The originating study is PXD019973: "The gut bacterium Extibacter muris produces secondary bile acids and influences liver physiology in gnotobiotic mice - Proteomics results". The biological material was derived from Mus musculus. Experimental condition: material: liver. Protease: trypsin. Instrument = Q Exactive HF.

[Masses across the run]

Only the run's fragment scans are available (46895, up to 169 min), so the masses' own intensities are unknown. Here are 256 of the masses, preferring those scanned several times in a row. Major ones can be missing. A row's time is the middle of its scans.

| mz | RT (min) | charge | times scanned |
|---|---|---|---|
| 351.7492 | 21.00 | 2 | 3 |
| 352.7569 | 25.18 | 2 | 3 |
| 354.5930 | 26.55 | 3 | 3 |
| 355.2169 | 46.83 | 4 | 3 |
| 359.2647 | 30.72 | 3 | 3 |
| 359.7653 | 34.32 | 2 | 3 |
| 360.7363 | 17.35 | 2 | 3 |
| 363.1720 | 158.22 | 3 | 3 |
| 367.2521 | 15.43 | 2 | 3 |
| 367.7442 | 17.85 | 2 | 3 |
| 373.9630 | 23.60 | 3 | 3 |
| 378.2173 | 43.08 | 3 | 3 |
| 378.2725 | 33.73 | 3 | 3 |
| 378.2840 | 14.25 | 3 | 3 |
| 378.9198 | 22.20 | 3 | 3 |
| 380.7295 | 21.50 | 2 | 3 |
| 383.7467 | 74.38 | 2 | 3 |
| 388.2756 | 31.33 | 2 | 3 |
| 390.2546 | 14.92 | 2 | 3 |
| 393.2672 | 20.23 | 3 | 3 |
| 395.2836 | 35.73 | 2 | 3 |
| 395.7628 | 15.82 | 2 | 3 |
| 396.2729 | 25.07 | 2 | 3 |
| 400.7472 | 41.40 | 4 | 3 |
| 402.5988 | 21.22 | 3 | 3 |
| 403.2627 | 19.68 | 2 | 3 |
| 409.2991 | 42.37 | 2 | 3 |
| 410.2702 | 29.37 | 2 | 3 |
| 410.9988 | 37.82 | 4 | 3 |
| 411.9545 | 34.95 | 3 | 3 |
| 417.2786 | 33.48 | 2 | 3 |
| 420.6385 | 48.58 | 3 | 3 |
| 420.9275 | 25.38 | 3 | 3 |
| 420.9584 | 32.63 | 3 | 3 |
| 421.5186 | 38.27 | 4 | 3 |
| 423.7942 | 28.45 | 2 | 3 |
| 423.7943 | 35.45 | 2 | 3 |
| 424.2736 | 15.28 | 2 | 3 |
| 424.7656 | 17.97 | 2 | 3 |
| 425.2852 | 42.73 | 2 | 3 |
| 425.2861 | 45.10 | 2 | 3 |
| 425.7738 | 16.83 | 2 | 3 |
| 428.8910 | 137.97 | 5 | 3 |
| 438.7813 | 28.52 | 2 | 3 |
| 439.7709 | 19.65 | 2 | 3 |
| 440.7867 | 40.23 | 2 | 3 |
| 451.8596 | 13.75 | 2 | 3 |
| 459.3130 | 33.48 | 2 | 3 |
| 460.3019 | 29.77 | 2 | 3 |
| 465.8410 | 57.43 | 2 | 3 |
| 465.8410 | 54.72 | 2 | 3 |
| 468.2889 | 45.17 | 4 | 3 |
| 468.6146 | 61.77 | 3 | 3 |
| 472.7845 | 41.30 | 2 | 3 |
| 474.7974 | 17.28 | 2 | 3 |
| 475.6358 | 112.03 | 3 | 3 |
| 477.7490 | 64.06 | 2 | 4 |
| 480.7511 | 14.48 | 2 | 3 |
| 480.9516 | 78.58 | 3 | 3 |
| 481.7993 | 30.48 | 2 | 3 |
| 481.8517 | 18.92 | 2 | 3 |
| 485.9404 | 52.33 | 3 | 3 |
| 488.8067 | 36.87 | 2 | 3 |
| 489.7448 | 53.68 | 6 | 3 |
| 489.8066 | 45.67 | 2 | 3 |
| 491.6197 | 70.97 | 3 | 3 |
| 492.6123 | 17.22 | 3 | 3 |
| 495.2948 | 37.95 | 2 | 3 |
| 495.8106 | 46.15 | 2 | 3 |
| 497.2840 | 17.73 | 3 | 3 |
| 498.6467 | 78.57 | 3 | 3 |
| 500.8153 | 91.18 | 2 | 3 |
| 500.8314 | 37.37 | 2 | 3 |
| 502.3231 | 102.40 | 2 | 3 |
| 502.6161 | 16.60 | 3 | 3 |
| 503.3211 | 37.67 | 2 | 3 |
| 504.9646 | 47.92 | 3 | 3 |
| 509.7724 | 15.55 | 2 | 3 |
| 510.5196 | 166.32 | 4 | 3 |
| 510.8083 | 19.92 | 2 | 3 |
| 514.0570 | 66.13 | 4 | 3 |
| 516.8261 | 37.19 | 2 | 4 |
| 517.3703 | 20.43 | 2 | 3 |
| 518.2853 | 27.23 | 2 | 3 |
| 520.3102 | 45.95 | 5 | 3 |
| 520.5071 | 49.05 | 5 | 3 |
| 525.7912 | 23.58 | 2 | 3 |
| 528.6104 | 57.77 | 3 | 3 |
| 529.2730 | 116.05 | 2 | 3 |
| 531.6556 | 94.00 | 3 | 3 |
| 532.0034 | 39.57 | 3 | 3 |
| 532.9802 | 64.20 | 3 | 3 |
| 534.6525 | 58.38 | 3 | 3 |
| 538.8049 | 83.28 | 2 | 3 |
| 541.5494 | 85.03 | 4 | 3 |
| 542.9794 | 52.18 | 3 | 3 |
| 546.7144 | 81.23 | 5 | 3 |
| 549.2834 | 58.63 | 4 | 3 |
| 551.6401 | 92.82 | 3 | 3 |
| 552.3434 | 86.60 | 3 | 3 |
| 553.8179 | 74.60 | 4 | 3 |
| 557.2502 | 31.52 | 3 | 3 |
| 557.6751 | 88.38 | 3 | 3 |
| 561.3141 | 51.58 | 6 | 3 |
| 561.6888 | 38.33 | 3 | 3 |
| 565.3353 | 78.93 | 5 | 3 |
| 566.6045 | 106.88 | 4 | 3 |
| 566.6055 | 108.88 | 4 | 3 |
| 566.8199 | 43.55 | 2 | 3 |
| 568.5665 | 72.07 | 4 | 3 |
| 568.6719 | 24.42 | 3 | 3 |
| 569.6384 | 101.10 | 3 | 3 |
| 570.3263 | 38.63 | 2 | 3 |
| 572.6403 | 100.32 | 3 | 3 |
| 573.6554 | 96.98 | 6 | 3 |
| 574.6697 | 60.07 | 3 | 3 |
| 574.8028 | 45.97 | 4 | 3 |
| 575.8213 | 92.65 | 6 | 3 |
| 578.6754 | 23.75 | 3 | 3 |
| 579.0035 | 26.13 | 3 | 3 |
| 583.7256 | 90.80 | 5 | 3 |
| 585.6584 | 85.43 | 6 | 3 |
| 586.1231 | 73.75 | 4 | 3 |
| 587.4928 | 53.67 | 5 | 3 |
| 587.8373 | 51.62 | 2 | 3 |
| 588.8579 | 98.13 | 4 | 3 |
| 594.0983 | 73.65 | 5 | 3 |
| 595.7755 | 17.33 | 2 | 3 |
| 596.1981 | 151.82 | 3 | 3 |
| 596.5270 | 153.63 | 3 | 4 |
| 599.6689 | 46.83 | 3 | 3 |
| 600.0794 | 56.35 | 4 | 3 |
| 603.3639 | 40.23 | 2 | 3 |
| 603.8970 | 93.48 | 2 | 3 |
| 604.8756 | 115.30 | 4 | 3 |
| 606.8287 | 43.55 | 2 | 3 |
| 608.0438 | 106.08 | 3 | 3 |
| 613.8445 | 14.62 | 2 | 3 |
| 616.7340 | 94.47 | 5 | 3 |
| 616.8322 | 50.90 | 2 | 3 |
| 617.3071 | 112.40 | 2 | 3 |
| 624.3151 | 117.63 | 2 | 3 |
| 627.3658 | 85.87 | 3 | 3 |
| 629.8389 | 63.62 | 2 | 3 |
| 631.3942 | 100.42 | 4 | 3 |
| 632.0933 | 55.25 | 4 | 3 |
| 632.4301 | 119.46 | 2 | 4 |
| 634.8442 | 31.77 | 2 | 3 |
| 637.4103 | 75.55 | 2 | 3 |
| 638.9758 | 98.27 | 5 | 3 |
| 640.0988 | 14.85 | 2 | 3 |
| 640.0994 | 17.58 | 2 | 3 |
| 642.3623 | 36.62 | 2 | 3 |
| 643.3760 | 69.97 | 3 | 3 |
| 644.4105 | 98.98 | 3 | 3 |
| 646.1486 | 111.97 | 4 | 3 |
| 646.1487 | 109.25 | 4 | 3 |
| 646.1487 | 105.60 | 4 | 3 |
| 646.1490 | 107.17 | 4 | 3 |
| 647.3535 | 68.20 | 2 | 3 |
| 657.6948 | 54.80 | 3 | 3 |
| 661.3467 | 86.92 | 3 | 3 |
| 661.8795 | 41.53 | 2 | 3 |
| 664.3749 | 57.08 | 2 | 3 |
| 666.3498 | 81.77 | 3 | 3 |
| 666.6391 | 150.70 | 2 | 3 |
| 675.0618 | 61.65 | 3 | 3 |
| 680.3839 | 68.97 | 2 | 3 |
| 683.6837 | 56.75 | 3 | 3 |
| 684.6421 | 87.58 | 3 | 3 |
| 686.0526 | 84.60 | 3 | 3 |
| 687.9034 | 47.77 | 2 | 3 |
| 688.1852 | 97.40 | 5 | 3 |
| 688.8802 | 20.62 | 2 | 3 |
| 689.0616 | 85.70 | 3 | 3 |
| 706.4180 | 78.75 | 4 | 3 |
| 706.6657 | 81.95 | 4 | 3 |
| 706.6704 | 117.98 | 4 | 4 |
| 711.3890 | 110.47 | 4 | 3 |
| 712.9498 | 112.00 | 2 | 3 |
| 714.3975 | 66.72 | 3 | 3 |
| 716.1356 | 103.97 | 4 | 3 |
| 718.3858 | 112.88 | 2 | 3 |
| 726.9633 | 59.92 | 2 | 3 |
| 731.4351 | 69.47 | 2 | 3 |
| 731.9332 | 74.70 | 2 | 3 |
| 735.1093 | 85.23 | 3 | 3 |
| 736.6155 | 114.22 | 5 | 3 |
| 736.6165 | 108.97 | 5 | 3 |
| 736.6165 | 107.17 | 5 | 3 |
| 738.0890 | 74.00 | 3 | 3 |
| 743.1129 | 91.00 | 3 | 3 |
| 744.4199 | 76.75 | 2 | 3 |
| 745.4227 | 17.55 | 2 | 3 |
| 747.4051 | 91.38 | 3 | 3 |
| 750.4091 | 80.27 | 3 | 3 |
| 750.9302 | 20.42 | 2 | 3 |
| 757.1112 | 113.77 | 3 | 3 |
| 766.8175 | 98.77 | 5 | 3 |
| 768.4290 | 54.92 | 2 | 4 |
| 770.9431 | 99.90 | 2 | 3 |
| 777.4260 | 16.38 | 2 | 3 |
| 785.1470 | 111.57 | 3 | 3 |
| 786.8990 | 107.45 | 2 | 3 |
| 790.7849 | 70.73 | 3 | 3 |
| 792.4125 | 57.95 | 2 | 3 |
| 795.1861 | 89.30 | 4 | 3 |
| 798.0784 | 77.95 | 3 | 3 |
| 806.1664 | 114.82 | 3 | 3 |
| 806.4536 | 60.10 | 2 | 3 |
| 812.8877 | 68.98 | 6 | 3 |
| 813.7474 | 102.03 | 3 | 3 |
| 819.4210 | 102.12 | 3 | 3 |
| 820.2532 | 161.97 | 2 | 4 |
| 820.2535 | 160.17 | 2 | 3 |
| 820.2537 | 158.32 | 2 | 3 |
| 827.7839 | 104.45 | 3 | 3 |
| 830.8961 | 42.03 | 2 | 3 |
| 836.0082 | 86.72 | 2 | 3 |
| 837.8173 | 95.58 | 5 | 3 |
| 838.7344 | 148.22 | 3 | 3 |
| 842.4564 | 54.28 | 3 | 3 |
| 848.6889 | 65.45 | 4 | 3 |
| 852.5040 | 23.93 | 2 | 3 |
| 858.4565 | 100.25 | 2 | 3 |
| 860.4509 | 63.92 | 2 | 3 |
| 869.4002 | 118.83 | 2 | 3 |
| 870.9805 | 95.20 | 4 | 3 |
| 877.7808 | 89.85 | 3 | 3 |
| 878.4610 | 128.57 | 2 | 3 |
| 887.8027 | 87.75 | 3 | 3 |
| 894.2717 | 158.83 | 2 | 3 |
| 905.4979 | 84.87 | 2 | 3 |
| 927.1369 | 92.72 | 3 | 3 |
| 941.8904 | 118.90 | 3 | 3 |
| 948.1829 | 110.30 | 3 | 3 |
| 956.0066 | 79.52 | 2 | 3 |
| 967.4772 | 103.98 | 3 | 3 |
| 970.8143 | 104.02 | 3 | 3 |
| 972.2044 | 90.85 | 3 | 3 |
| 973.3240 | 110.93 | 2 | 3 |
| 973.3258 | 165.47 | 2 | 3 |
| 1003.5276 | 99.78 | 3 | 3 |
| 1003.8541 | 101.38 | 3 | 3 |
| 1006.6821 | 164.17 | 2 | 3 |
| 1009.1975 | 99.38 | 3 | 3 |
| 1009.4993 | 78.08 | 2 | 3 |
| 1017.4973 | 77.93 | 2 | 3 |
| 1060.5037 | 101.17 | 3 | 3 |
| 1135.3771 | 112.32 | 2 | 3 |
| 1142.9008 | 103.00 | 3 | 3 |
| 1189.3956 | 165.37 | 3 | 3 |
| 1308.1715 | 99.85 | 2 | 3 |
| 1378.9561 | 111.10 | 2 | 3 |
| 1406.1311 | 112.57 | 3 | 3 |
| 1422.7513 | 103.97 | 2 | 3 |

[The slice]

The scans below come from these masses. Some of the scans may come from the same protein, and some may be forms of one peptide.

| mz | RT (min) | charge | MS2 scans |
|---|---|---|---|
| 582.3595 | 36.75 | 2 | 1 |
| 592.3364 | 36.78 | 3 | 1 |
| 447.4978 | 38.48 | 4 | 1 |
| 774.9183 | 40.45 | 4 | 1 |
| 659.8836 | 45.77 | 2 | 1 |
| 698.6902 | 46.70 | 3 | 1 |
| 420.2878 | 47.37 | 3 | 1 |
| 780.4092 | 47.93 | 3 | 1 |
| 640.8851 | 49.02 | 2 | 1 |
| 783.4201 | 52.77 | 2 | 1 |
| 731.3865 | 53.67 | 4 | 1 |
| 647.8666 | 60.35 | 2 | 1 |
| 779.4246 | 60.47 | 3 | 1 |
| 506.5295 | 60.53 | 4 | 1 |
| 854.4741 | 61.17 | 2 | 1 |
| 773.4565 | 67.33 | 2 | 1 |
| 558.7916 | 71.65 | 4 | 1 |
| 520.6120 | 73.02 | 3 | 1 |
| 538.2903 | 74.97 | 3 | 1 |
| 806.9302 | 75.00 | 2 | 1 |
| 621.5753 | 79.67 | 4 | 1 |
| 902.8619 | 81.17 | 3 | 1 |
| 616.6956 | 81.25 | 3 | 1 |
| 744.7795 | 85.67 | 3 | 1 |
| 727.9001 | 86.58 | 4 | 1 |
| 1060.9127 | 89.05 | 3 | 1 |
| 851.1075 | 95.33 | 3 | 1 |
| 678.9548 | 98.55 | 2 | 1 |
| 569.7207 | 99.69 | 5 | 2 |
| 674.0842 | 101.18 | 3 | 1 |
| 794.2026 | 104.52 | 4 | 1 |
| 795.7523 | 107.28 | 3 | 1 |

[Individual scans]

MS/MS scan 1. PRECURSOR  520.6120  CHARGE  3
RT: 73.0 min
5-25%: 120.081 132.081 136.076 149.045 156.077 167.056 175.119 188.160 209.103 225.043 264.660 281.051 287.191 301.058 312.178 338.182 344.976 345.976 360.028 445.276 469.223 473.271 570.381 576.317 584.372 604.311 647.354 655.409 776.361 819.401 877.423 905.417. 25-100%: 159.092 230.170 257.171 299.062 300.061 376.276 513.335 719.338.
Suggested sequence: [TMT6plex]-GWMDWAAHK[TMT6plex] (firm)
Source protein: Protein NDRG2 (Ndrg2, Q9QYG0)
Assigned peaks: 376.276 [y1+]; 513.335 [y2+]; 257.171 [y2++]; 584.372 [y3+]; 655.409 [y4+]; 287.191 [b1+]; 473.271 [b2+]; 604.311 [b3+]; 719.338 [b4+]; 905.417 [b5+]; 445.276 [a2+]; 576.317 [a3+]; 877.423 [a5+]; 209.103 [internal AH]; 159.092 [immonium W]; 230.170 [intact tag]

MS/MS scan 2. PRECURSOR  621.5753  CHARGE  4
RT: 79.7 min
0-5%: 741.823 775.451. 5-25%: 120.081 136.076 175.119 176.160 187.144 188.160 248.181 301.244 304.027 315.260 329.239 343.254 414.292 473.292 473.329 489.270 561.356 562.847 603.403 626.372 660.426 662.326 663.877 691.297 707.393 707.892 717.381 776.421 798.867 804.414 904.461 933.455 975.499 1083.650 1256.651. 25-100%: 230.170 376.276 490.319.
Suggested sequence: [TMT6plex]-VC[Carbamidomethyl]IDSEHSSDTLLATLNK[TMT6plex] plus a sodium ion in place of a proton (+21.982 Da), site not determined (good)
Source protein: Copper transport protein ATOX1 (Atox1, O08997)
Assigned peaks: 376.276 [y1+]; 490.319 [y2+]; 603.403 [y3+]; 663.877 [y10++]; 707.393 [y11++]; 329.239 [b1+]; 489.270 [b2+]; 717.381 [b4+]; 804.414 [b5+]; 933.455 [b6+]; 691.297 [b10++]; 741.823 [b11++]; 473.292 [y2-NH3+]; 301.244 [a1+]; 776.421 [a5+]; 230.170 [intact tag]; 707.892 [y11++ isotope]

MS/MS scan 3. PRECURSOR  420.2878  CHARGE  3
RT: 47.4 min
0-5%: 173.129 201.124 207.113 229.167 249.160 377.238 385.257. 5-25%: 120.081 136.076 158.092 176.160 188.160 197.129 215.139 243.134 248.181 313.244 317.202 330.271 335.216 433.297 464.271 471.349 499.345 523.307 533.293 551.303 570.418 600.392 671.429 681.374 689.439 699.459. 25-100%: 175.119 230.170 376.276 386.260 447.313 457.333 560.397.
Suggested sequence: VK[TMT6plex]LELAK[TMT6plex] (firm)
Source protein: Mitochondrial proton/calcium exchanger protein (Letm1, Q9Z2I0)
Assigned peaks: 376.276 [y1+]; 447.313 [y2+]; 560.397 [y3+]; 689.439 [y4+]; 457.333 [b2+]; 570.418 [b3+]; 699.459 [b4+]; 671.429 [y4-H2O+]; 600.392 [internal K[TMT6plex]LE]; 230.170 [intact tag]

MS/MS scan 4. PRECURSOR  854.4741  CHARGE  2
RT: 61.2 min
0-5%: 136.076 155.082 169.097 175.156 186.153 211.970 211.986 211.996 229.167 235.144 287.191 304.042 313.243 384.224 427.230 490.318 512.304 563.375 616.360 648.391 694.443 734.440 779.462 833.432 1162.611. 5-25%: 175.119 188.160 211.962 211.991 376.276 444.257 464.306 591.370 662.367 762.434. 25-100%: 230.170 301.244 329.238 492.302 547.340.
Suggested sequence: [TMT6plex]-VYVGNLGNN[Deamidated]GNK[TMT6plex] (firm)
Source protein: Serine/arginine-rich splicing factor 3 (Srsf3, P84104)
Assigned peaks: 376.276 [y1+]; 490.318 [y2+]; 547.340 [y3+]; 662.367 [y4+]; 833.432 [y6+]; 329.238 [b1+]; 492.302 [b2+]; 591.370 [b3+]; 648.391 [b4+]; 762.434 [b5+]; 301.244 [a1+]; 464.306 [a2+]; 563.375 [a3+]; 734.440 [a5+]; 384.224 [internal VGNL]; 136.076 [immonium Y]; 230.170 [intact tag]

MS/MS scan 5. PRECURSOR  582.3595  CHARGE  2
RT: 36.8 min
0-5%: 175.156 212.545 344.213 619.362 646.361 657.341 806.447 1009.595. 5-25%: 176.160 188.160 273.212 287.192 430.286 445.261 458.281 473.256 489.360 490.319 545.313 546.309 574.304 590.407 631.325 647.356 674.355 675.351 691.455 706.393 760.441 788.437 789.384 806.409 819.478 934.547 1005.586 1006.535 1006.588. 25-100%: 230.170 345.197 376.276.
Suggested sequence: [TMT6plex]-GGETTLK[TMT6plex] (good)
Source protein: Protein NDRG2 (Ndrg2, Q9QYG0)
Assigned peaks: 376.276 [y1+]; 489.360 [y2+]; 590.407 [y3+]; 691.455 [y4+]; 287.192 [b1+]; 344.213 [b2+]; 473.256 [b3+]; 574.304 [b4+]; 675.351 [b5+]; 788.437 [b6+]; 657.341 [b5-H2O+]; 445.261 [a3+]; 546.309 [a4+]; 647.356 [a5+]; 760.441 [a6+]; 230.170 [intact tag]

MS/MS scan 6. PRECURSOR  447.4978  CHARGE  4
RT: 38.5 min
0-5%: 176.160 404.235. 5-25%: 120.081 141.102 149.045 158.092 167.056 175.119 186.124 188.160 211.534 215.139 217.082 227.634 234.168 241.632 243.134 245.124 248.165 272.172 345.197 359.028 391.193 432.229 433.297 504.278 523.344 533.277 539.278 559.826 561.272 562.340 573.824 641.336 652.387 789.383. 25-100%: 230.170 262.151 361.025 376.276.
Suggested sequence: [TMT6plex]-DSELDK[TMT6plex]HLESR (firm)
Source protein: Protein phosphatase 1B (Ppm1b, P36993)
Assigned peaks: 175.119 [y1+]; 262.151 [y2+]; 391.193 [y3+]; 504.278 [y4+]; 641.336 [y5+]; 345.197 [b1+]; 432.229 [b2+]; 561.272 [b3+]; 789.383 [b5+]; 573.824 [b6++]; 158.092 [y1-NH3+]; 245.124 [y2-NH3+]; 404.235 [a2+]; 533.277 [a3+]; 230.170 [intact tag]

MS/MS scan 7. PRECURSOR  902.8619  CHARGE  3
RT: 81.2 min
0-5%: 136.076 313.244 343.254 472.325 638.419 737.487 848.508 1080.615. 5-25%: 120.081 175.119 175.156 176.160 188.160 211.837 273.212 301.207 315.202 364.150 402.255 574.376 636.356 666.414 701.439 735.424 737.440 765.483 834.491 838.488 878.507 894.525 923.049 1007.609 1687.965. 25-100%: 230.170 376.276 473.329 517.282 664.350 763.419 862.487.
Suggested sequence: [TMT6plex]-ATDFVVPGPGK[TMT6plex]VEITYTPK[TMT6plex] (firm)
Source protein: Isocitrate dehydrogenase [NADP] cytoplasmic (Idh1, O88844)
Assigned peaks: 376.276 [y1+]; 473.329 [y2+]; 574.376 [y3+]; 737.440 [y4+]; 838.488 [y5+]; 1080.615 [y7+]; 923.049 [y13++]; 301.207 [b1+]; 402.255 [b2+]; 517.282 [b3+]; 664.350 [b4+]; 763.419 [b5+]; 862.487 [b6+]; 878.507 [b13++]; 273.212 [a1+]; 636.356 [a4+]; 735.424 [a5+]; 834.491 [a6+]; 364.150 [internal TDF]; 666.414 [internal PGPGK[TMT6plex]]; 765.483 [internal PGPGK[TMT6plex]V]; 120.081 [immonium F]; 136.076 [immonium Y]; 230.170 [intact tag]

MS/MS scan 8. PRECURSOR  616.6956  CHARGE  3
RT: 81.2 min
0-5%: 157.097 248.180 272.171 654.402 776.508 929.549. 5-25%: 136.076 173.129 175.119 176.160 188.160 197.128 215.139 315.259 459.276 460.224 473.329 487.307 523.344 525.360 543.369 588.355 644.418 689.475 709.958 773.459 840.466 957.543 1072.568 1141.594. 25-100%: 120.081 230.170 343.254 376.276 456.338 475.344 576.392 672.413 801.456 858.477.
Suggested sequence: [TMT6plex]-LISEEGVDSLTVK[TMT6plex] (firm)
Source protein: Mitochondrial proton/calcium exchanger protein (Letm1, Q9Z2I0)
Assigned peaks: 376.276 [y1+]; 475.344 [y2+]; 576.392 [y3+]; 689.475 [y4+]; 776.508 [y5+]; 343.254 [b1+]; 456.338 [b2+]; 543.369 [b3+]; 672.413 [b4+]; 801.456 [b5+]; 858.477 [b6+]; 957.543 [b7+]; 1072.568 [b8+]; 525.360 [b3-H2O+]; 654.402 [b4-H2O+]; 840.466 [b6-H2O+]; 1141.594 [b9-H2O+]; 315.259 [a1+]; 644.418 [a4+]; 773.459 [a5+]; 929.549 [a7+]; 157.097 [internal GV]; 197.128 [internal LT-H2O]; 215.139 [internal LT]; 230.170 [intact tag]

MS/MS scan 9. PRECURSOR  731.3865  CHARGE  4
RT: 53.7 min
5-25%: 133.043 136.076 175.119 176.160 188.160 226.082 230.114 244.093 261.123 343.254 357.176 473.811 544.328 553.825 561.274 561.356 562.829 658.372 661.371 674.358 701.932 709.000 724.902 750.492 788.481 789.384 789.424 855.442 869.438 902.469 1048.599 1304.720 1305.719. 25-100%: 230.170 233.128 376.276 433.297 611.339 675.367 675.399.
Suggested sequence: [TMT6plex]-YK[TMT6plex]PVC[Carbamidomethyl]N[Deamidated]QVEC[Carbamidomethyl]HPYLNQGK[TMT6plex] (firm)
Source protein: Estradiol 17 beta-dehydrogenase 5 (Akr1c6, P70694)
Assigned peaks: 376.276 [y1+]; 433.297 [y2+]; 561.356 [y3+]; 675.399 [y4+]; 788.481 [y5+]; 1048.599 [y7+]; 750.492 [b2+]; 473.811 [b4++]; 553.825 [b5++]; 611.339 [b6++]; 675.367 [b7++]; 724.902 [b8++]; 789.424 [b9++]; 869.438 [b10++]; 544.328 [y3-NH3+]; 658.372 [y4-NH3+]; 233.128 [internal PY-CO]; 244.093 [internal N[Deamidated]Q]; 261.123 [internal PY]; 357.176 [internal QVE]; 133.043 [immonium C(cam)]; 136.076 [immonium Y]; 230.170 [intact tag]

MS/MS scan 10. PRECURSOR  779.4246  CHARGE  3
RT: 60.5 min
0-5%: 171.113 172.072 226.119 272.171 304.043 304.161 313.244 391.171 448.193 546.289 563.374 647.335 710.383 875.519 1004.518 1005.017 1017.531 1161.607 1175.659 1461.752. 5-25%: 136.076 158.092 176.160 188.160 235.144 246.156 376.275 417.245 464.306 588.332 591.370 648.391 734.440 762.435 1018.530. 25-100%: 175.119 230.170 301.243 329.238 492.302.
Relative to scan 4, the neutral mass is about 628.32 Da heavier. The peaks in common include that scan's b1+, b2+, b3+, b4+ and b5+. Moved by the same mass: scan 4's y3+ to 1175.659 (y8+ here), y6+ to 1461.752 (y11+ here).
Suggested sequence: [TMT6plex]-VYVGNLGNN[Deamidated]GNK[TMT6plex]TELER (good)
Source protein: Serine/arginine-rich splicing factor 3 (Srsf3, P84104)
Assigned peaks: 175.119 [y1+]; 304.161 [y2+]; 417.245 [y3+]; 546.289 [y4+]; 647.335 [y5+]; 1175.659 [y8+]; 588.332 [y8++]; 1461.752 [y11+]; 1004.518 [y16++]; 329.238 [b1+]; 492.302 [b2+]; 591.370 [b3+]; 648.391 [b4+]; 762.435 [b5+]; 875.519 [b6+]; 1161.607 [b9+]; 158.092 [y1-NH3+]; 301.243 [a1+]; 464.306 [a2+]; 563.374 [a3+]; 734.440 [a5+]; 171.113 [internal LG]; 172.072 [internal GN]; 136.076 [immonium Y]; 230.170 [intact tag]; 1005.017 [y16++ isotope]

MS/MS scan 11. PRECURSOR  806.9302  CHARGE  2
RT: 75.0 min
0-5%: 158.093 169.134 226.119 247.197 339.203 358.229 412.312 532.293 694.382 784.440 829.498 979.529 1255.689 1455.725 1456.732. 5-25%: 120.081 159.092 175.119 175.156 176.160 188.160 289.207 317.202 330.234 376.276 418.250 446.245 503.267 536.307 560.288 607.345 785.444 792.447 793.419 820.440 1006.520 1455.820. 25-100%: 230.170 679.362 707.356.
Suggested sequence: [TMT6plex]-SEGGFIWAC[Carbamidomethyl]K[TMT6plex] (firm)
Source protein: Isocitrate dehydrogenase [NADP] cytoplasmic (Idh1, O88844)
Assigned peaks: 376.276 [y1+]; 536.307 [y2+]; 607.345 [y3+]; 793.419 [y4+]; 317.202 [b1+]; 446.245 [b2+]; 503.267 [b3+]; 560.288 [b4+]; 707.356 [b5+]; 820.440 [b6+]; 1006.520 [b7+]; 289.207 [a1+]; 418.250 [a2+]; 532.293 [a4+]; 679.362 [a5+]; 792.447 [a6+]; 120.081 [immonium F]; 159.092 [immonium W]; 230.170 [intact tag]

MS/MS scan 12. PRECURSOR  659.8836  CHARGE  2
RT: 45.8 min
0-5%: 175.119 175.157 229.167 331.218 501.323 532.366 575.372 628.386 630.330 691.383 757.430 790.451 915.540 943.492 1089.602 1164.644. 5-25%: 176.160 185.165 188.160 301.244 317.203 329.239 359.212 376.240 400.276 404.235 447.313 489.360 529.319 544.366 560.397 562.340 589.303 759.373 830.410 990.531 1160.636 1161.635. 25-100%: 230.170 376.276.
Suggested sequence: [TMT6plex]-VAEVEGEK[TMT6plex] (firm)
Source protein: Mitochondrial proton/calcium exchanger protein (Letm1, Q9Z2I0)
Assigned peaks: 376.276 [y1+]; 562.340 [y3+]; 691.383 [y4+]; 790.451 [y5+]; 990.531 [y7+]; 329.239 [b1+]; 400.276 [b2+]; 529.319 [b3+]; 628.386 [b4+]; 757.430 [b5+]; 943.492 [b7+]; 301.244 [a1+]; 501.323 [a3+]; 230.170 [intact tag]

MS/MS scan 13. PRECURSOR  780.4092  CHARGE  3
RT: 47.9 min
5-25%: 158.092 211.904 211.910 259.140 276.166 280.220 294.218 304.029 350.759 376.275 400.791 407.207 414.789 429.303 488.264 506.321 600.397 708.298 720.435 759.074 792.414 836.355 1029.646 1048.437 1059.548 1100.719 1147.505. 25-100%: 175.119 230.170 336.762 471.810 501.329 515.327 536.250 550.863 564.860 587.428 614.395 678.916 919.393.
Suggested sequence: [TMT6plex]-K[TMT6plex]IQGGSVVEM[Oxidation]QGDEMTR (firm)
Source protein: Isocitrate dehydrogenase [NADP] cytoplasmic (Idh1, O88844)
Assigned peaks: 175.119 [y1+]; 276.166 [y2+]; 407.207 [y3+]; 536.250 [y4+]; 708.298 [y6+]; 836.355 [y7+]; 587.428 [b1+]; 294.218 [b1++]; 350.759 [b2++]; 414.789 [b3++]; 471.810 [b5++]; 1029.646 [b6+]; 515.327 [b6++]; 564.860 [b7++]; 614.395 [b8++]; 678.916 [b9++]; 158.092 [y1-NH3+]; 259.140 [y2-NH3+]; 919.393 [y8-CH4SO+]; 1048.437 [y9-CH4SO+]; 1147.505 [y10-CH4SO+]; 506.321 [b6-H2O++]; 759.074 [parent-CH4SO+++]; 230.170 [intact tag]

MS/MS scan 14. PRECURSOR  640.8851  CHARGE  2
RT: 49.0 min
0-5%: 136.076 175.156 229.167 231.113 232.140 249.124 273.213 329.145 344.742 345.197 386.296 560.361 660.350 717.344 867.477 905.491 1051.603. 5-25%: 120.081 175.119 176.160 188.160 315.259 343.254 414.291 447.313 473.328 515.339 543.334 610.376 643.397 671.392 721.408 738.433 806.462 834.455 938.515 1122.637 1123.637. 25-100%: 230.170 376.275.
Suggested sequence: [TMT6plex]-LAEQYAK[TMT6plex] (firm)
Source protein: Ornithine transcarbamylase, mitochondrial (Otc, P11725)
Assigned peaks: 376.275 [y1+]; 447.313 [y2+]; 610.376 [y3+]; 738.433 [y4+]; 867.477 [y5+]; 938.515 [y6+]; 343.254 [b1+]; 414.291 [b2+]; 543.334 [b3+]; 671.392 [b4+]; 834.455 [b5+]; 905.491 [b6+]; 721.408 [y4-NH3+]; 315.259 [a1+]; 386.296 [a2+]; 515.339 [a3+]; 643.397 [a4+]; 806.462 [a5+]; 329.145 [internal AEQ]; 136.076 [immonium Y]; 230.170 [intact tag]

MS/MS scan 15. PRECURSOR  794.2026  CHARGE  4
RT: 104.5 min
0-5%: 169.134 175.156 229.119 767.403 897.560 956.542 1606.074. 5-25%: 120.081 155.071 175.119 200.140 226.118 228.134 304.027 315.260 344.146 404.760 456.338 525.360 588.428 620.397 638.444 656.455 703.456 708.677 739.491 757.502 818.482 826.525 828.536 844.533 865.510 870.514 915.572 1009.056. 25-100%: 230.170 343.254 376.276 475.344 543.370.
Suggested sequence: [TMT6plex]-LISLTSALDDNK[TMT6plex]DGNINIDDLVK[TMT6plex] (firm)
Source protein: Mitochondrial proton/calcium exchanger protein (Letm1, Q9Z2I0)
Assigned peaks: 376.276 [y1+]; 475.344 [y2+]; 588.428 [y3+]; 703.456 [y4+]; 818.482 [y5+]; 343.254 [b1+]; 456.338 [b2+]; 543.370 [b3+]; 656.455 [b4+]; 757.502 [b5+]; 844.533 [b6+]; 915.572 [b7+]; 865.510 [b12++]; 525.360 [b3-H2O+]; 638.444 [b4-H2O+]; 739.491 [b5-H2O+]; 826.525 [b6-H2O+]; 897.560 [b7-H2O+]; 315.260 [a1+]; 200.140 [internal NI-CO]; 228.134 [internal NI]; 229.119 [internal LD]; 344.146 [internal LDD]; 230.170 [intact tag]

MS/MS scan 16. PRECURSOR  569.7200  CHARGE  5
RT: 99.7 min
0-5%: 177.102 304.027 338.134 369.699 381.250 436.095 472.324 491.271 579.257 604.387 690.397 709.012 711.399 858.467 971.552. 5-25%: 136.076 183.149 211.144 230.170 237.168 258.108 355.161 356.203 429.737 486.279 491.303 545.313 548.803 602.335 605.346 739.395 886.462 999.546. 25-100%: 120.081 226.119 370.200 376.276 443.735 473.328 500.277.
Suggested sequence: [TMT6plex]-LSDGHFIPILGFGTYAPQEVPK[TMT6plex] (good)
Source protein: Estradiol 17 beta-dehydrogenase 5 (Akr1c6, P70694)
Assigned peaks: 376.276 [y1+]; 473.328 [y2+]; 237.168 [y2++]; 545.313 [b3+]; 602.335 [b4+]; 739.395 [b5+]; 370.200 [b5++]; 886.462 [b6+]; 443.735 [b6++]; 999.546 [b7+]; 500.277 [b7++]; 548.803 [b8++]; 605.346 [b9++]; 690.397 [b11++]; 971.552 [y16-NH3++]; 491.271 [b7-H2O++]; 711.399 [a5+]; 858.467 [a6+]; 183.149 [internal IP-CO]; 211.144 [internal IP]; 226.119 [internal PQ]; 258.108 [internal QE]; 355.161 [internal PQE]; 381.250 [internal PILG]; 120.081 [immonium F]; 136.076 [immonium Y]; 230.170 [intact tag]

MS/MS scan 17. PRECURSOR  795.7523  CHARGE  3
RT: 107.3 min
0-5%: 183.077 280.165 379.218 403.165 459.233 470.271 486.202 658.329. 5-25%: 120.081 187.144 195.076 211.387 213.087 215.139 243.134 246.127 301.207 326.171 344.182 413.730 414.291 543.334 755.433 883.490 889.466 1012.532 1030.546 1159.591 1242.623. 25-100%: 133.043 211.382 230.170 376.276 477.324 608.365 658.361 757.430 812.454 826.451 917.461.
Suggested sequence: [TMT6plex]-ALEDVC[Carbamidomethyl]IETIEAGFMTK[TMT6plex] (firm)
Source protein: Isocitrate dehydrogenase [NADP] cytoplasmic (Idh1, O88844)
Assigned peaks: 376.276 [y1+]; 477.324 [y2+]; 608.365 [y3+]; 755.433 [y4+]; 812.454 [y5+]; 883.490 [y6+]; 1012.532 [y7+]; 301.207 [b1+]; 414.291 [b2+]; 543.334 [b3+]; 658.361 [b4+]; 757.430 [b5+]; 917.461 [b6+]; 1030.546 [b7+]; 1159.591 [b8+]; 1242.623 [b9-H2O+]; 889.466 [a6+]; 187.144 [internal TI-CO]; 215.139 [internal TI]; 243.134 [internal LE]; 326.171 [internal IET-H2O]; 344.182 [internal IET]; 403.165 [internal C[Carbamidomethyl]IE]; 120.081 [immonium F]; 133.043 [immonium C(cam)]; 230.170 [intact tag]

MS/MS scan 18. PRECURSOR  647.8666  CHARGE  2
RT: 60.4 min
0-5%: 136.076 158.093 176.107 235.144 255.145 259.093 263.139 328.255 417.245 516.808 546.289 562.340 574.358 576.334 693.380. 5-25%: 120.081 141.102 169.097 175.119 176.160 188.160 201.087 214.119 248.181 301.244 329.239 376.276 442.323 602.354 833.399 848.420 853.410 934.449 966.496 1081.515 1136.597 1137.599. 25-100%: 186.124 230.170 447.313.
Suggested sequence: [TMT6plex]-VLC[Carbamidomethyl]MDAK[TMT6plex] (firm)
Source protein: Succinate--CoA ligase [ADP-forming] subunit beta, mitochondrial (Sucla2, Q9Z2I9)
Assigned peaks: 376.276 [y1+]; 447.313 [y2+]; 562.340 [y3+]; 693.380 [y4+]; 853.410 [y5+]; 966.496 [y6+]; 329.239 [b1+]; 442.323 [b2+]; 602.354 [b3+]; 848.420 [b5+]; 301.244 [a1+]; 574.358 [a3+]; 230.170 [intact tag]

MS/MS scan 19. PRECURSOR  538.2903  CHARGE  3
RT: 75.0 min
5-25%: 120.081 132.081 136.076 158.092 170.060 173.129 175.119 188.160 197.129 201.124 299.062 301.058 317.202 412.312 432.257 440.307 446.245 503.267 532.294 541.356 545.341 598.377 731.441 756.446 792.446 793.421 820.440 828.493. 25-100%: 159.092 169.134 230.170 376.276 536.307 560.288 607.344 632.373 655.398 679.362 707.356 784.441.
The same neutral mass as scan 11, in a different charge state and at about the same time. Recurring here: scan 11's b3+, b4+, b5+, b6+, y1+, y2+, y3+ and y4+.
Suggested sequence: [TMT6plex]-SEGGFIWAC[Carbamidomethyl]K[TMT6plex] (firm)
Source protein: Isocitrate dehydrogenase [NADP] cytoplasmic (Idh1, O88844)
Assigned peaks: 376.276 [y1+]; 536.307 [y2+]; 607.344 [y3+]; 793.421 [y4+]; 317.202 [b1+]; 446.245 [b2+]; 503.267 [b3+]; 560.288 [b4+]; 707.356 [b5+]; 820.440 [b6+]; 532.294 [a4+]; 679.362 [a5+]; 792.446 [a6+]; 120.081 [immonium F]; 159.092 [immonium W]; 230.170 [intact tag]

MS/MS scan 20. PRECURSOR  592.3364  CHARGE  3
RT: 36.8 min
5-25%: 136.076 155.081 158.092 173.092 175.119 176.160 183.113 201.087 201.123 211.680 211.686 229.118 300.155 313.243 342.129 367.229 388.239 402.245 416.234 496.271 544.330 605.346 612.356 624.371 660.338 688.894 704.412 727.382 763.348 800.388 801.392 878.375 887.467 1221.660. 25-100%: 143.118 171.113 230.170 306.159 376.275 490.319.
Suggested sequence: VAEVEGEK[TMT6plex]VDNK[TMT6plex] (firm)
Source protein: Mitochondrial proton/calcium exchanger protein (Letm1, Q9Z2I0)
Assigned peaks: 376.275 [y1+]; 490.319 [y2+]; 605.346 [y3+]; 704.412 [y4+]; 624.371 [y7++]; 688.894 [y8++]; 171.113 [b2+]; 300.155 [b3+]; 143.118 [a2+]; 544.330 [internal GEK[TMT6plex]]; 230.170 [intact tag]

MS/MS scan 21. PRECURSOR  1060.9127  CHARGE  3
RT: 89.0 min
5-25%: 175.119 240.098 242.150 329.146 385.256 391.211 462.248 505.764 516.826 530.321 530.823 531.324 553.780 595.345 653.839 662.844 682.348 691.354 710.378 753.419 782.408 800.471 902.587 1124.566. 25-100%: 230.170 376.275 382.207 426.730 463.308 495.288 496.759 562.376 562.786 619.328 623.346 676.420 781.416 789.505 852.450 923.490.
Suggested sequence: [TMT6plex]-AGHQSAAASNLSGLSLQEAQQILNVSK[TMT6plex] (firm)
Source protein: Mitochondrial import inner membrane translocase subunit TIM16 (Pam16, Q9CQV1)
Assigned peaks: 376.275 [y1+]; 463.308 [y2+]; 562.376 [y3+]; 676.420 [y4+]; 789.505 [y5+]; 902.587 [y6+]; 800.471 [y12++]; 495.288 [b3+]; 623.346 [b4+]; 710.378 [b5+]; 781.416 [b6+]; 391.211 [b6++]; 852.450 [b7+]; 426.730 [b7++]; 923.490 [b8+]; 462.248 [b8++]; 505.764 [b9++]; 1124.566 [b10+]; 562.786 [b10++]; 619.328 [b11++]; 662.844 [b12++]; 691.354 [b13++]; 382.207 [b6-H2O++]; 496.759 [b9-H2O++]; 553.780 [b10-H2O++]; 653.839 [b12-H2O++]; 682.348 [b13-H2O++]; 782.408 [b15-H2O++]; 753.419 [a6+]; 242.150 [internal LQ]; 329.146 [internal QEA]; 230.170 [intact tag]

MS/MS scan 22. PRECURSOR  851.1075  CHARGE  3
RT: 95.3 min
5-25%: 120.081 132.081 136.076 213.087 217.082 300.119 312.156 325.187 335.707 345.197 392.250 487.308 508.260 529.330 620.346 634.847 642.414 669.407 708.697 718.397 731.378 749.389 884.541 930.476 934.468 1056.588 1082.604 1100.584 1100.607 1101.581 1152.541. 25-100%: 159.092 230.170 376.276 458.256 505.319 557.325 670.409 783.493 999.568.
Suggested sequence: [TMT6plex]-GGNVLITDTWISMGQEDEK[TMT6plex] (firm)
Source protein: Ornithine transcarbamylase, mitochondrial (Otc, P11725)
Assigned peaks: 376.276 [y1+]; 505.319 [y2+]; 620.346 [y3+]; 749.389 [y4+]; 934.468 [y6+]; 1152.541 [y8+]; 458.256 [b3+]; 557.325 [b4+]; 670.409 [b5+]; 783.493 [b6+]; 884.541 [b7+]; 999.568 [b8+]; 1100.607 [b9+]; 487.308 [y2-H2O+]; 731.378 [y4-H2O+]; 1082.604 [b9-H2O+]; 529.330 [a4+]; 642.414 [a5+]; 217.082 [internal TD]; 159.092 [immonium W]; 230.170 [intact tag]

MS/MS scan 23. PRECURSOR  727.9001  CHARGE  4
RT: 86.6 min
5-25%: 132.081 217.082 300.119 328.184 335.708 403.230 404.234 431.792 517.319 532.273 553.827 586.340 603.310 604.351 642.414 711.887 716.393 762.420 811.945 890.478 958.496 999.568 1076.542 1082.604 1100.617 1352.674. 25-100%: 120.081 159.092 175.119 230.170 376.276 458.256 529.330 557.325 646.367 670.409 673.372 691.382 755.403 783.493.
Relative to scan 22, this peptide measures about 357.27 Da heavier. The peaks in common include that scan's b3+, b4+, b5+, b6+, b8+, b9+ and y1+.
Suggested sequence: [TMT6plex]-GGNVLITDTWISMGQEDEK[TMT6plex]K[TMT6plex] (firm)
Source protein: Ornithine transcarbamylase, mitochondrial (Otc, P11725)
Assigned peaks: 376.276 [y1+]; 431.792 [y3++]; 553.827 [y5++]; 646.367 [y7++]; 711.887 [y8++]; 755.403 [y9++]; 811.945 [y10++]; 458.256 [b3+]; 557.325 [b4+]; 670.409 [b5+]; 783.493 [b6+]; 999.568 [b8+]; 1100.617 [b9+]; 1082.604 [b9-H2O+]; 529.330 [a4+]; 642.414 [a5+]; 217.082 [internal TD]; 159.092 [immonium W]; 230.170 [intact tag]

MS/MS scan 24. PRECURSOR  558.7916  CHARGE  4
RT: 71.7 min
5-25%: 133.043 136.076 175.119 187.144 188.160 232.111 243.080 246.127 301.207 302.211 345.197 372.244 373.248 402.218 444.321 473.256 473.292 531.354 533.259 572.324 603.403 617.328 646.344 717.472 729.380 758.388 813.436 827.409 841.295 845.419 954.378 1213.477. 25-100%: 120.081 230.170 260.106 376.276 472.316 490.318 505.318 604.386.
Compared with scan 2, this peptide measures about 251.13 Da lighter. Shared peaks include that scan's y1+, y2+ and y3+.
Suggested sequence: VC[Carbamidomethyl]IDSEHSSDTLLATLNK[TMT6plex] (tentative)
Source protein: Copper transport protein ATOX1 (Atox1, O08997), if the peptide is right
Assigned peaks: 376.276 [y1+]; 490.318 [y2+]; 603.403 [y3+]; 260.106 [b2+]; 473.292 [y2-NH3+]; 1213.477 [b11-H2O+]; 232.111 [a2+]; 345.197 [a3+]; 133.043 [immonium C(cam)]; 230.170 [intact tag]

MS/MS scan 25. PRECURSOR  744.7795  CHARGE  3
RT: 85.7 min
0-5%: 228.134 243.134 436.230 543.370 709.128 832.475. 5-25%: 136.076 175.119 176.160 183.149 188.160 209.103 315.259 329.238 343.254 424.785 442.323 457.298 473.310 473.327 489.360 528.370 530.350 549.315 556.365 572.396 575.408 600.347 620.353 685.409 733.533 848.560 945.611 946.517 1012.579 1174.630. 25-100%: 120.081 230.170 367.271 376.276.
Suggested sequence: [TMT6plex]-LGGVEFNIDLPN[Deamidated]K[TMT6plex]K[TMT6plex] (firm)
Source protein: Copper transport protein ATOX1 (Atox1, O08997)
Assigned peaks: 376.276 [y1+]; 733.533 [y2+]; 367.271 [y2++]; 848.560 [y3+]; 424.785 [y3++]; 945.611 [y4+]; 473.310 [y4++]; 343.254 [b1+]; 457.298 [b3+]; 556.365 [b4+]; 685.409 [b5+]; 832.475 [b6+]; 946.517 [b7+]; 1174.630 [b9+]; 315.259 [a1+]; 528.370 [a4+]; 228.134 [internal NI]; 120.081 [immonium F]; 230.170 [intact tag]

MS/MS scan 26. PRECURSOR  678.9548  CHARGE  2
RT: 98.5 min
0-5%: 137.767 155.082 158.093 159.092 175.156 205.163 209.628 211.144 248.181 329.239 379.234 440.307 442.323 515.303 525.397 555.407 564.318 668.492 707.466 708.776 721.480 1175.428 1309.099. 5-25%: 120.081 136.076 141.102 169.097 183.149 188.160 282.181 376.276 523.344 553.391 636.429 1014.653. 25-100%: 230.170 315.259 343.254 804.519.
Suggested sequence: [TMT6plex]-LPLPALFK[TMT6plex] (firm)
Source protein: Alpha-2-antiplasmin (Serpinf2, Q61247)
Assigned peaks: 376.276 [y1+]; 523.344 [y2+]; 636.429 [y3+]; 707.466 [y4+]; 804.519 [y5+]; 1014.653 [y7+]; 343.254 [b1+]; 440.307 [b2+]; 553.391 [b3+]; 721.480 [b5+]; 315.259 [a1+]; 525.397 [a3+]; 141.102 [internal PA-CO]; 169.097 [internal PA]; 183.149 [internal PL-CO]; 211.144 [internal PL]; 282.181 [internal LPA]; 379.234 [internal PLPA]; 120.081 [immonium F]; 230.170 [intact tag]

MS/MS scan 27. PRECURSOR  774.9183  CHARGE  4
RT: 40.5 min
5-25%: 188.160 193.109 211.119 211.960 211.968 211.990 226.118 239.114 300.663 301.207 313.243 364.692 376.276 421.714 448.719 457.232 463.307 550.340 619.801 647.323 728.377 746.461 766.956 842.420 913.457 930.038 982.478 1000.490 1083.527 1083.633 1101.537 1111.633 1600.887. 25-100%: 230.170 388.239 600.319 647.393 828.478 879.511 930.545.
Suggested sequence: [TMT6plex]-ASPDQNASTHTPQSSAK[TMT6plex]PSVPSSK[TMT6plex] (firm)
Source protein: Clathrin interactor 1 (Clint1, Q99KN9)
Assigned peaks: 376.276 [y1+]; 463.307 [y2+]; 550.340 [y3+]; 647.393 [y4+]; 746.461 [y5+]; 930.545 [y7+]; 766.956 [y11++]; 879.511 [y13++]; 930.038 [y14++]; 301.207 [b1+]; 388.239 [b2+]; 600.319 [b4+]; 728.377 [b5+]; 842.420 [b6+]; 913.457 [b7+]; 1000.490 [b8+]; 1101.537 [b9+]; 619.801 [b10++]; 982.478 [b8-H2O+]; 1083.527 [b9-H2O+]; 211.119 [internal TH-CO]; 226.118 [internal PQ]; 239.114 [internal TH]; 828.478 [internal PQSSAK[TMT6plex]]; 230.170 [intact tag]

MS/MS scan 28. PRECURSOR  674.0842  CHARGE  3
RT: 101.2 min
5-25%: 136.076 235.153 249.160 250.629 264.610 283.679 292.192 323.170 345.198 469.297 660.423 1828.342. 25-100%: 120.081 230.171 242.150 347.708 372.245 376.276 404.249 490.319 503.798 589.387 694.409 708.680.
Suggested sequence: [TMT6plex]-AAPPQLQALLQAVNK[TMT6plex] (firm)
Source protein: Peroxisomal membrane protein 4 (Pxmp4, Q9JJW0)
Assigned peaks: 376.276 [y1+]; 490.319 [y2+]; 589.387 [y3+]; 660.423 [y4+]; 372.245 [b2+]; 469.297 [b3+]; 694.409 [b5+]; 242.150 [internal QL]; 323.170 [internal PPQ]; 230.171 [intact tag]

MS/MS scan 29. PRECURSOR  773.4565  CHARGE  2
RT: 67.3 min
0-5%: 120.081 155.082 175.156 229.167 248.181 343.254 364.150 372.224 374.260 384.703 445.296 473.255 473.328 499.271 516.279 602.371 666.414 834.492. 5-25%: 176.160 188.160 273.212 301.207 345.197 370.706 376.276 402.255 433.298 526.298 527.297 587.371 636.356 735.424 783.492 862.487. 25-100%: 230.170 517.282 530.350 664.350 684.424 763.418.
Relative to scan 7, this peptide measures about 1160.67 Da lighter. The peaks in common include that scan's b1+, b2+, b3+, b4+, b5+, b6+ and y1+.
Suggested sequence: [TMT6plex]-ATDFVVPGPGK[TMT6plex] (firm)
Source protein: Isocitrate dehydrogenase [NADP] cytoplasmic (Idh1, O88844)
Assigned peaks: 376.276 [y1+]; 433.298 [y2+]; 530.350 [y3+]; 587.371 [y4+]; 684.424 [y5+]; 783.492 [y6+]; 301.207 [b1+]; 402.255 [b2+]; 517.282 [b3+]; 664.350 [b4+]; 763.418 [b5+]; 862.487 [b6+]; 499.271 [b3-H2O+]; 273.212 [a1+]; 374.260 [a2+]; 636.356 [a4+]; 735.424 [a5+]; 834.492 [a6+]; 155.082 [internal PG]; 364.150 [internal TDF]; 120.081 [immonium F]; 230.170 [intact tag]

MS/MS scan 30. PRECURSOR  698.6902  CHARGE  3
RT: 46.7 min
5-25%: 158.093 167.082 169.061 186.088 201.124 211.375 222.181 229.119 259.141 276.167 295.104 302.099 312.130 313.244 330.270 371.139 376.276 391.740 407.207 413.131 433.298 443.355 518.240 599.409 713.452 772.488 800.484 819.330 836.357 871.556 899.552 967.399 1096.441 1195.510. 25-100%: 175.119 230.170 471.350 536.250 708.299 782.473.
Relative to scan 13, the neutral mass is about 245.16 Da lighter. The peaks in common include scan 13's y1+, y2+, y3+, y4+, y6+ and y7+.
Suggested sequence: K[TMT6plex]IQGGSVVEMQGDEMTR (fair) or [TMT6plex]-KIQGGSVVEMQGDEMTR (speculative)
The site of the modification is ambiguous.
Source protein: Isocitrate dehydrogenase [NADP] cytoplasmic (Idh1, O88844)
Assigned peaks (top candidate): 175.119 [y1+]; 276.167 [y2+]; 407.207 [y3+]; 536.250 [y4+]; 708.299 [y6+]; 836.357 [y7+]; 967.399 [y8+]; 1096.441 [y9+]; 1195.510 [y10+]; 471.350 [b2+]; 599.409 [b3+]; 713.452 [b5+]; 800.484 [b6+]; 899.552 [b7+]; 158.093 [y1-NH3+]; 259.141 [y2-NH3+]; 518.240 [y4-H2O+]; 819.330 [y7-NH3+]; 782.473 [b6-H2O+]; 391.740 [b6-H2O++]; 330.270 [a1+]; 443.355 [a2+]; 772.488 [a6+]; 871.556 [a7+]; 186.088 [internal QG]; 201.124 [internal VE-CO]; 229.119 [internal VE]; 302.099 [internal GDE]; 230.170 [intact tag]

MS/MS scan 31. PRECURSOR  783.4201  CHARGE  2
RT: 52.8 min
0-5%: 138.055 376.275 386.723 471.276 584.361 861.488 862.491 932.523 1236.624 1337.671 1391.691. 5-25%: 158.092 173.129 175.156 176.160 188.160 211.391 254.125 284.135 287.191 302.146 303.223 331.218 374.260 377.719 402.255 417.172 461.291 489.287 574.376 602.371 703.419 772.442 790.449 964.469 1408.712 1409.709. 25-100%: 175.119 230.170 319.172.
Suggested sequence: [TMT6plex]-TASLTSAASIDGSR (firm)
Source protein: Protein NDRG2 (Ndrg2, Q9QYG0)
Assigned peaks: 175.119 [y1+]; 319.172 [y3+]; 964.469 [y10+]; 331.218 [b1+]; 402.255 [b2+]; 489.287 [b3+]; 602.371 [b4+]; 703.419 [b5+]; 790.449 [b6+]; 861.488 [b7+]; 932.523 [b8+]; 158.092 [y1-NH3+]; 302.146 [y3-NH3+]; 417.172 [y4-NH3+]; 471.276 [b3-H2O+]; 584.361 [b4-H2O+]; 772.442 [b6-H2O+]; 303.223 [a1+]; 374.260 [a2+]; 461.291 [a3+]; 574.376 [a4+]; 230.170 [intact tag]; 862.491 [b7+ isotope]

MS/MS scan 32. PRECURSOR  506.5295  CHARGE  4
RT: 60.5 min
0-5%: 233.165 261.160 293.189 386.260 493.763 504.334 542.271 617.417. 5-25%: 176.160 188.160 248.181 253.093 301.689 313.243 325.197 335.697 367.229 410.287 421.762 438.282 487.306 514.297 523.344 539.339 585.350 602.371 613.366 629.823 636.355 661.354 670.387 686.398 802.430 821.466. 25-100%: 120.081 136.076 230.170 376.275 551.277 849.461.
Suggested sequence: RPAIFTYHDVGLNYK[TMT6plex] (firm)
Source protein: Protein NDRG2 (Ndrg2, Q9QYG0)
Assigned peaks: 376.275 [y1+]; 539.339 [y2+]; 325.197 [b3+]; 438.282 [b4+]; 585.350 [b5+]; 686.398 [b6+]; 849.461 [b7+]; 493.763 [b8++]; 551.277 [b9++]; 636.355 [y3-NH3+]; 542.271 [b9-H2O++]; 410.287 [a4+]; 821.466 [a7+]; 233.165 [internal IF-CO]; 253.093 [internal HD]; 261.160 [internal IF]; 120.081 [immonium F]; 136.076 [immonium Y]; 230.170 [intact tag]

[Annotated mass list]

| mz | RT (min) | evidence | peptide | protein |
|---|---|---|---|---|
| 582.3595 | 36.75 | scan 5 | [TMT6plex]-GGETTLK[TMT6plex] | Ndrg2 |
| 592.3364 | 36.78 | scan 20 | VAEVEGEK[TMT6plex]VDNK[TMT6plex] | Letm1 |
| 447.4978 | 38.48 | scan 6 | [TMT6plex]-DSELDK[TMT6plex]HLESR | Ppm1b |
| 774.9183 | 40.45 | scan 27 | [TMT6plex]-ASPDQNASTHTPQSSAK[TMT6plex]PSVPSSK[TMT6plex] | Clint1 |
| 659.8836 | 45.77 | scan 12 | [TMT6plex]-VAEVEGEK[TMT6plex] | Letm1 |
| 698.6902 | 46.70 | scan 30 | K[TMT6plex]IQGGSVVEMQGDEMTR (site uncertain) | Idh1 |
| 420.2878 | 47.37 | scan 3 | VK[TMT6plex]LELAK[TMT6plex] | Letm1 |
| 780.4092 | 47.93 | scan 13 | [TMT6plex]-K[TMT6plex]IQGGSVVEM[Oxidation]QGDEMTR | Idh1 |
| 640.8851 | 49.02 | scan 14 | [TMT6plex]-LAEQYAK[TMT6plex] | Otc |
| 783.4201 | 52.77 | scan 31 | [TMT6plex]-TASLTSAASIDGSR | Ndrg2 |
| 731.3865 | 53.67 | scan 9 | [TMT6plex]-YK[TMT6plex]PVC[Carbamidomethyl]N[Deamidated]QVEC[Carbamidomethyl]HPYLNQGK[TMT6plex] | Akr1c6 |
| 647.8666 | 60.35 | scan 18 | [TMT6plex]-VLC[Carbamidomethyl]MDAK[TMT6plex] | Sucla2 |
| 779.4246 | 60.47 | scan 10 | [TMT6plex]-VYVGNLGNN[Deamidated]GNK[TMT6plex]TELER | Srsf3 |
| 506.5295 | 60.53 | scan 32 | RPAIFTYHDVGLNYK[TMT6plex] | Ndrg2 |
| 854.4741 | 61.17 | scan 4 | [TMT6plex]-VYVGNLGNN[Deamidated]GNK[TMT6plex] | Srsf3 |
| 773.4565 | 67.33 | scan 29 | [TMT6plex]-ATDFVVPGPGK[TMT6plex] | Idh1 |
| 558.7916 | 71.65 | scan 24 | VC[Carbamidomethyl]IDSEHSSDTLLATLNK[TMT6plex] (uncertain) | Atox1, if the peptide is right |
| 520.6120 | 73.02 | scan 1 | [TMT6plex]-GWMDWAAHK[TMT6plex] | Ndrg2 |
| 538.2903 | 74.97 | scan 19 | [TMT6plex]-SEGGFIWAC[Carbamidomethyl]K[TMT6plex] | Idh1 |
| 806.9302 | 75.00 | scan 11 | [TMT6plex]-SEGGFIWAC[Carbamidomethyl]K[TMT6plex] | Idh1 |
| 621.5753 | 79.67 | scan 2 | [TMT6plex]-VC[Carbamidomethyl]IDSEHSSDTLLATLNK[TMT6plex] with a sodium ion in place of a proton (+21.982 Da); the site is not settled | Atox1 |
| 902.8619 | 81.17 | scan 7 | [TMT6plex]-ATDFVVPGPGK[TMT6plex]VEITYTPK[TMT6plex] | Idh1 |
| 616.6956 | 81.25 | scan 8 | [TMT6plex]-LISEEGVDSLTVK[TMT6plex] | Letm1 |
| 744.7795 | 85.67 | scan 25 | [TMT6plex]-LGGVEFNIDLPN[Deamidated]K[TMT6plex]K[TMT6plex] | Atox1 |
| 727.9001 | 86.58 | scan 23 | [TMT6plex]-GGNVLITDTWISMGQEDEK[TMT6plex]K[TMT6plex] | Otc |
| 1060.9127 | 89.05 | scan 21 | [TMT6plex]-AGHQSAAASNLSGLSLQEAQQILNVSK[TMT6plex] | Pam16 |
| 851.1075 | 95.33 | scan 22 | [TMT6plex]-GGNVLITDTWISMGQEDEK[TMT6plex] | Otc |
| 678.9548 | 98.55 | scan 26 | [TMT6plex]-LPLPALFK[TMT6plex] | Serpinf2 |
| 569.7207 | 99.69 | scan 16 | [TMT6plex]-LSDGHFIPILGFGTYAPQEVPK[TMT6plex] | Akr1c6 |
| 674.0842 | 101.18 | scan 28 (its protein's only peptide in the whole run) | [TMT6plex]-AAPPQLQALLQAVNK[TMT6plex] | Pxmp4 (rests on one peptide) |
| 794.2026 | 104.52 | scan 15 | [TMT6plex]-LISLTSALDDNK[TMT6plex]DGNINIDDLVK[TMT6plex] | Letm1 |
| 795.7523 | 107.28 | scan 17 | [TMT6plex]-ALEDVC[Carbamidomethyl]IETIEAGFMTK[TMT6plex] | Idh1 |

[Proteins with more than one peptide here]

- Scans 1, 5, 31 and 32: 4 peptides of Protein NDRG2 (Ndrg2, Q9QYG0). These scans cover residues 62-76, 177-185, 248-254 and 330-343 of its 371 residues.
- Scans 2 and 25: 2 peptides of Copper transport protein ATOX1 (Atox1, O08997). These scans cover residues 26-57 of its 68 residues. Scan 24 may belong here too.
- Scans 3, 8, 12, 15 and 20: 5 peptides of Mitochondrial proton/calcium exchanger protein (Letm1, Q9Z2I0). These scans cover residues 255-261, 360-372, 451-462 and 667-689 of its 738 residues.
- Scans 4 and 10: 2 peptides of Serine/arginine-rich splicing factor 3 (Srsf3, P84104). These scans cover residues 12-28 of its 164 residues.
- Scans 7, 11, 13, 17, 19, 29 and 30: 5 peptides of Isocitrate dehydrogenase [NADP] cytoplasmic (Idh1, O88844). These scans cover residues 4-20, 141-159, 261-270 and 358-374 of its 414 residues.
- Scans 9 and 16: 2 peptides of Estradiol 17 beta-dehydrogenase 5 (Akr1c6, P70694). These scans cover residues 10-31 and 184-201 of its 323 residues.
- Scans 14, 22 and 23: 3 peptides of Ornithine transcarbamylase, mitochondrial (Otc, P11725). These scans cover residues 232-238 and 256-275 of its 354 residues.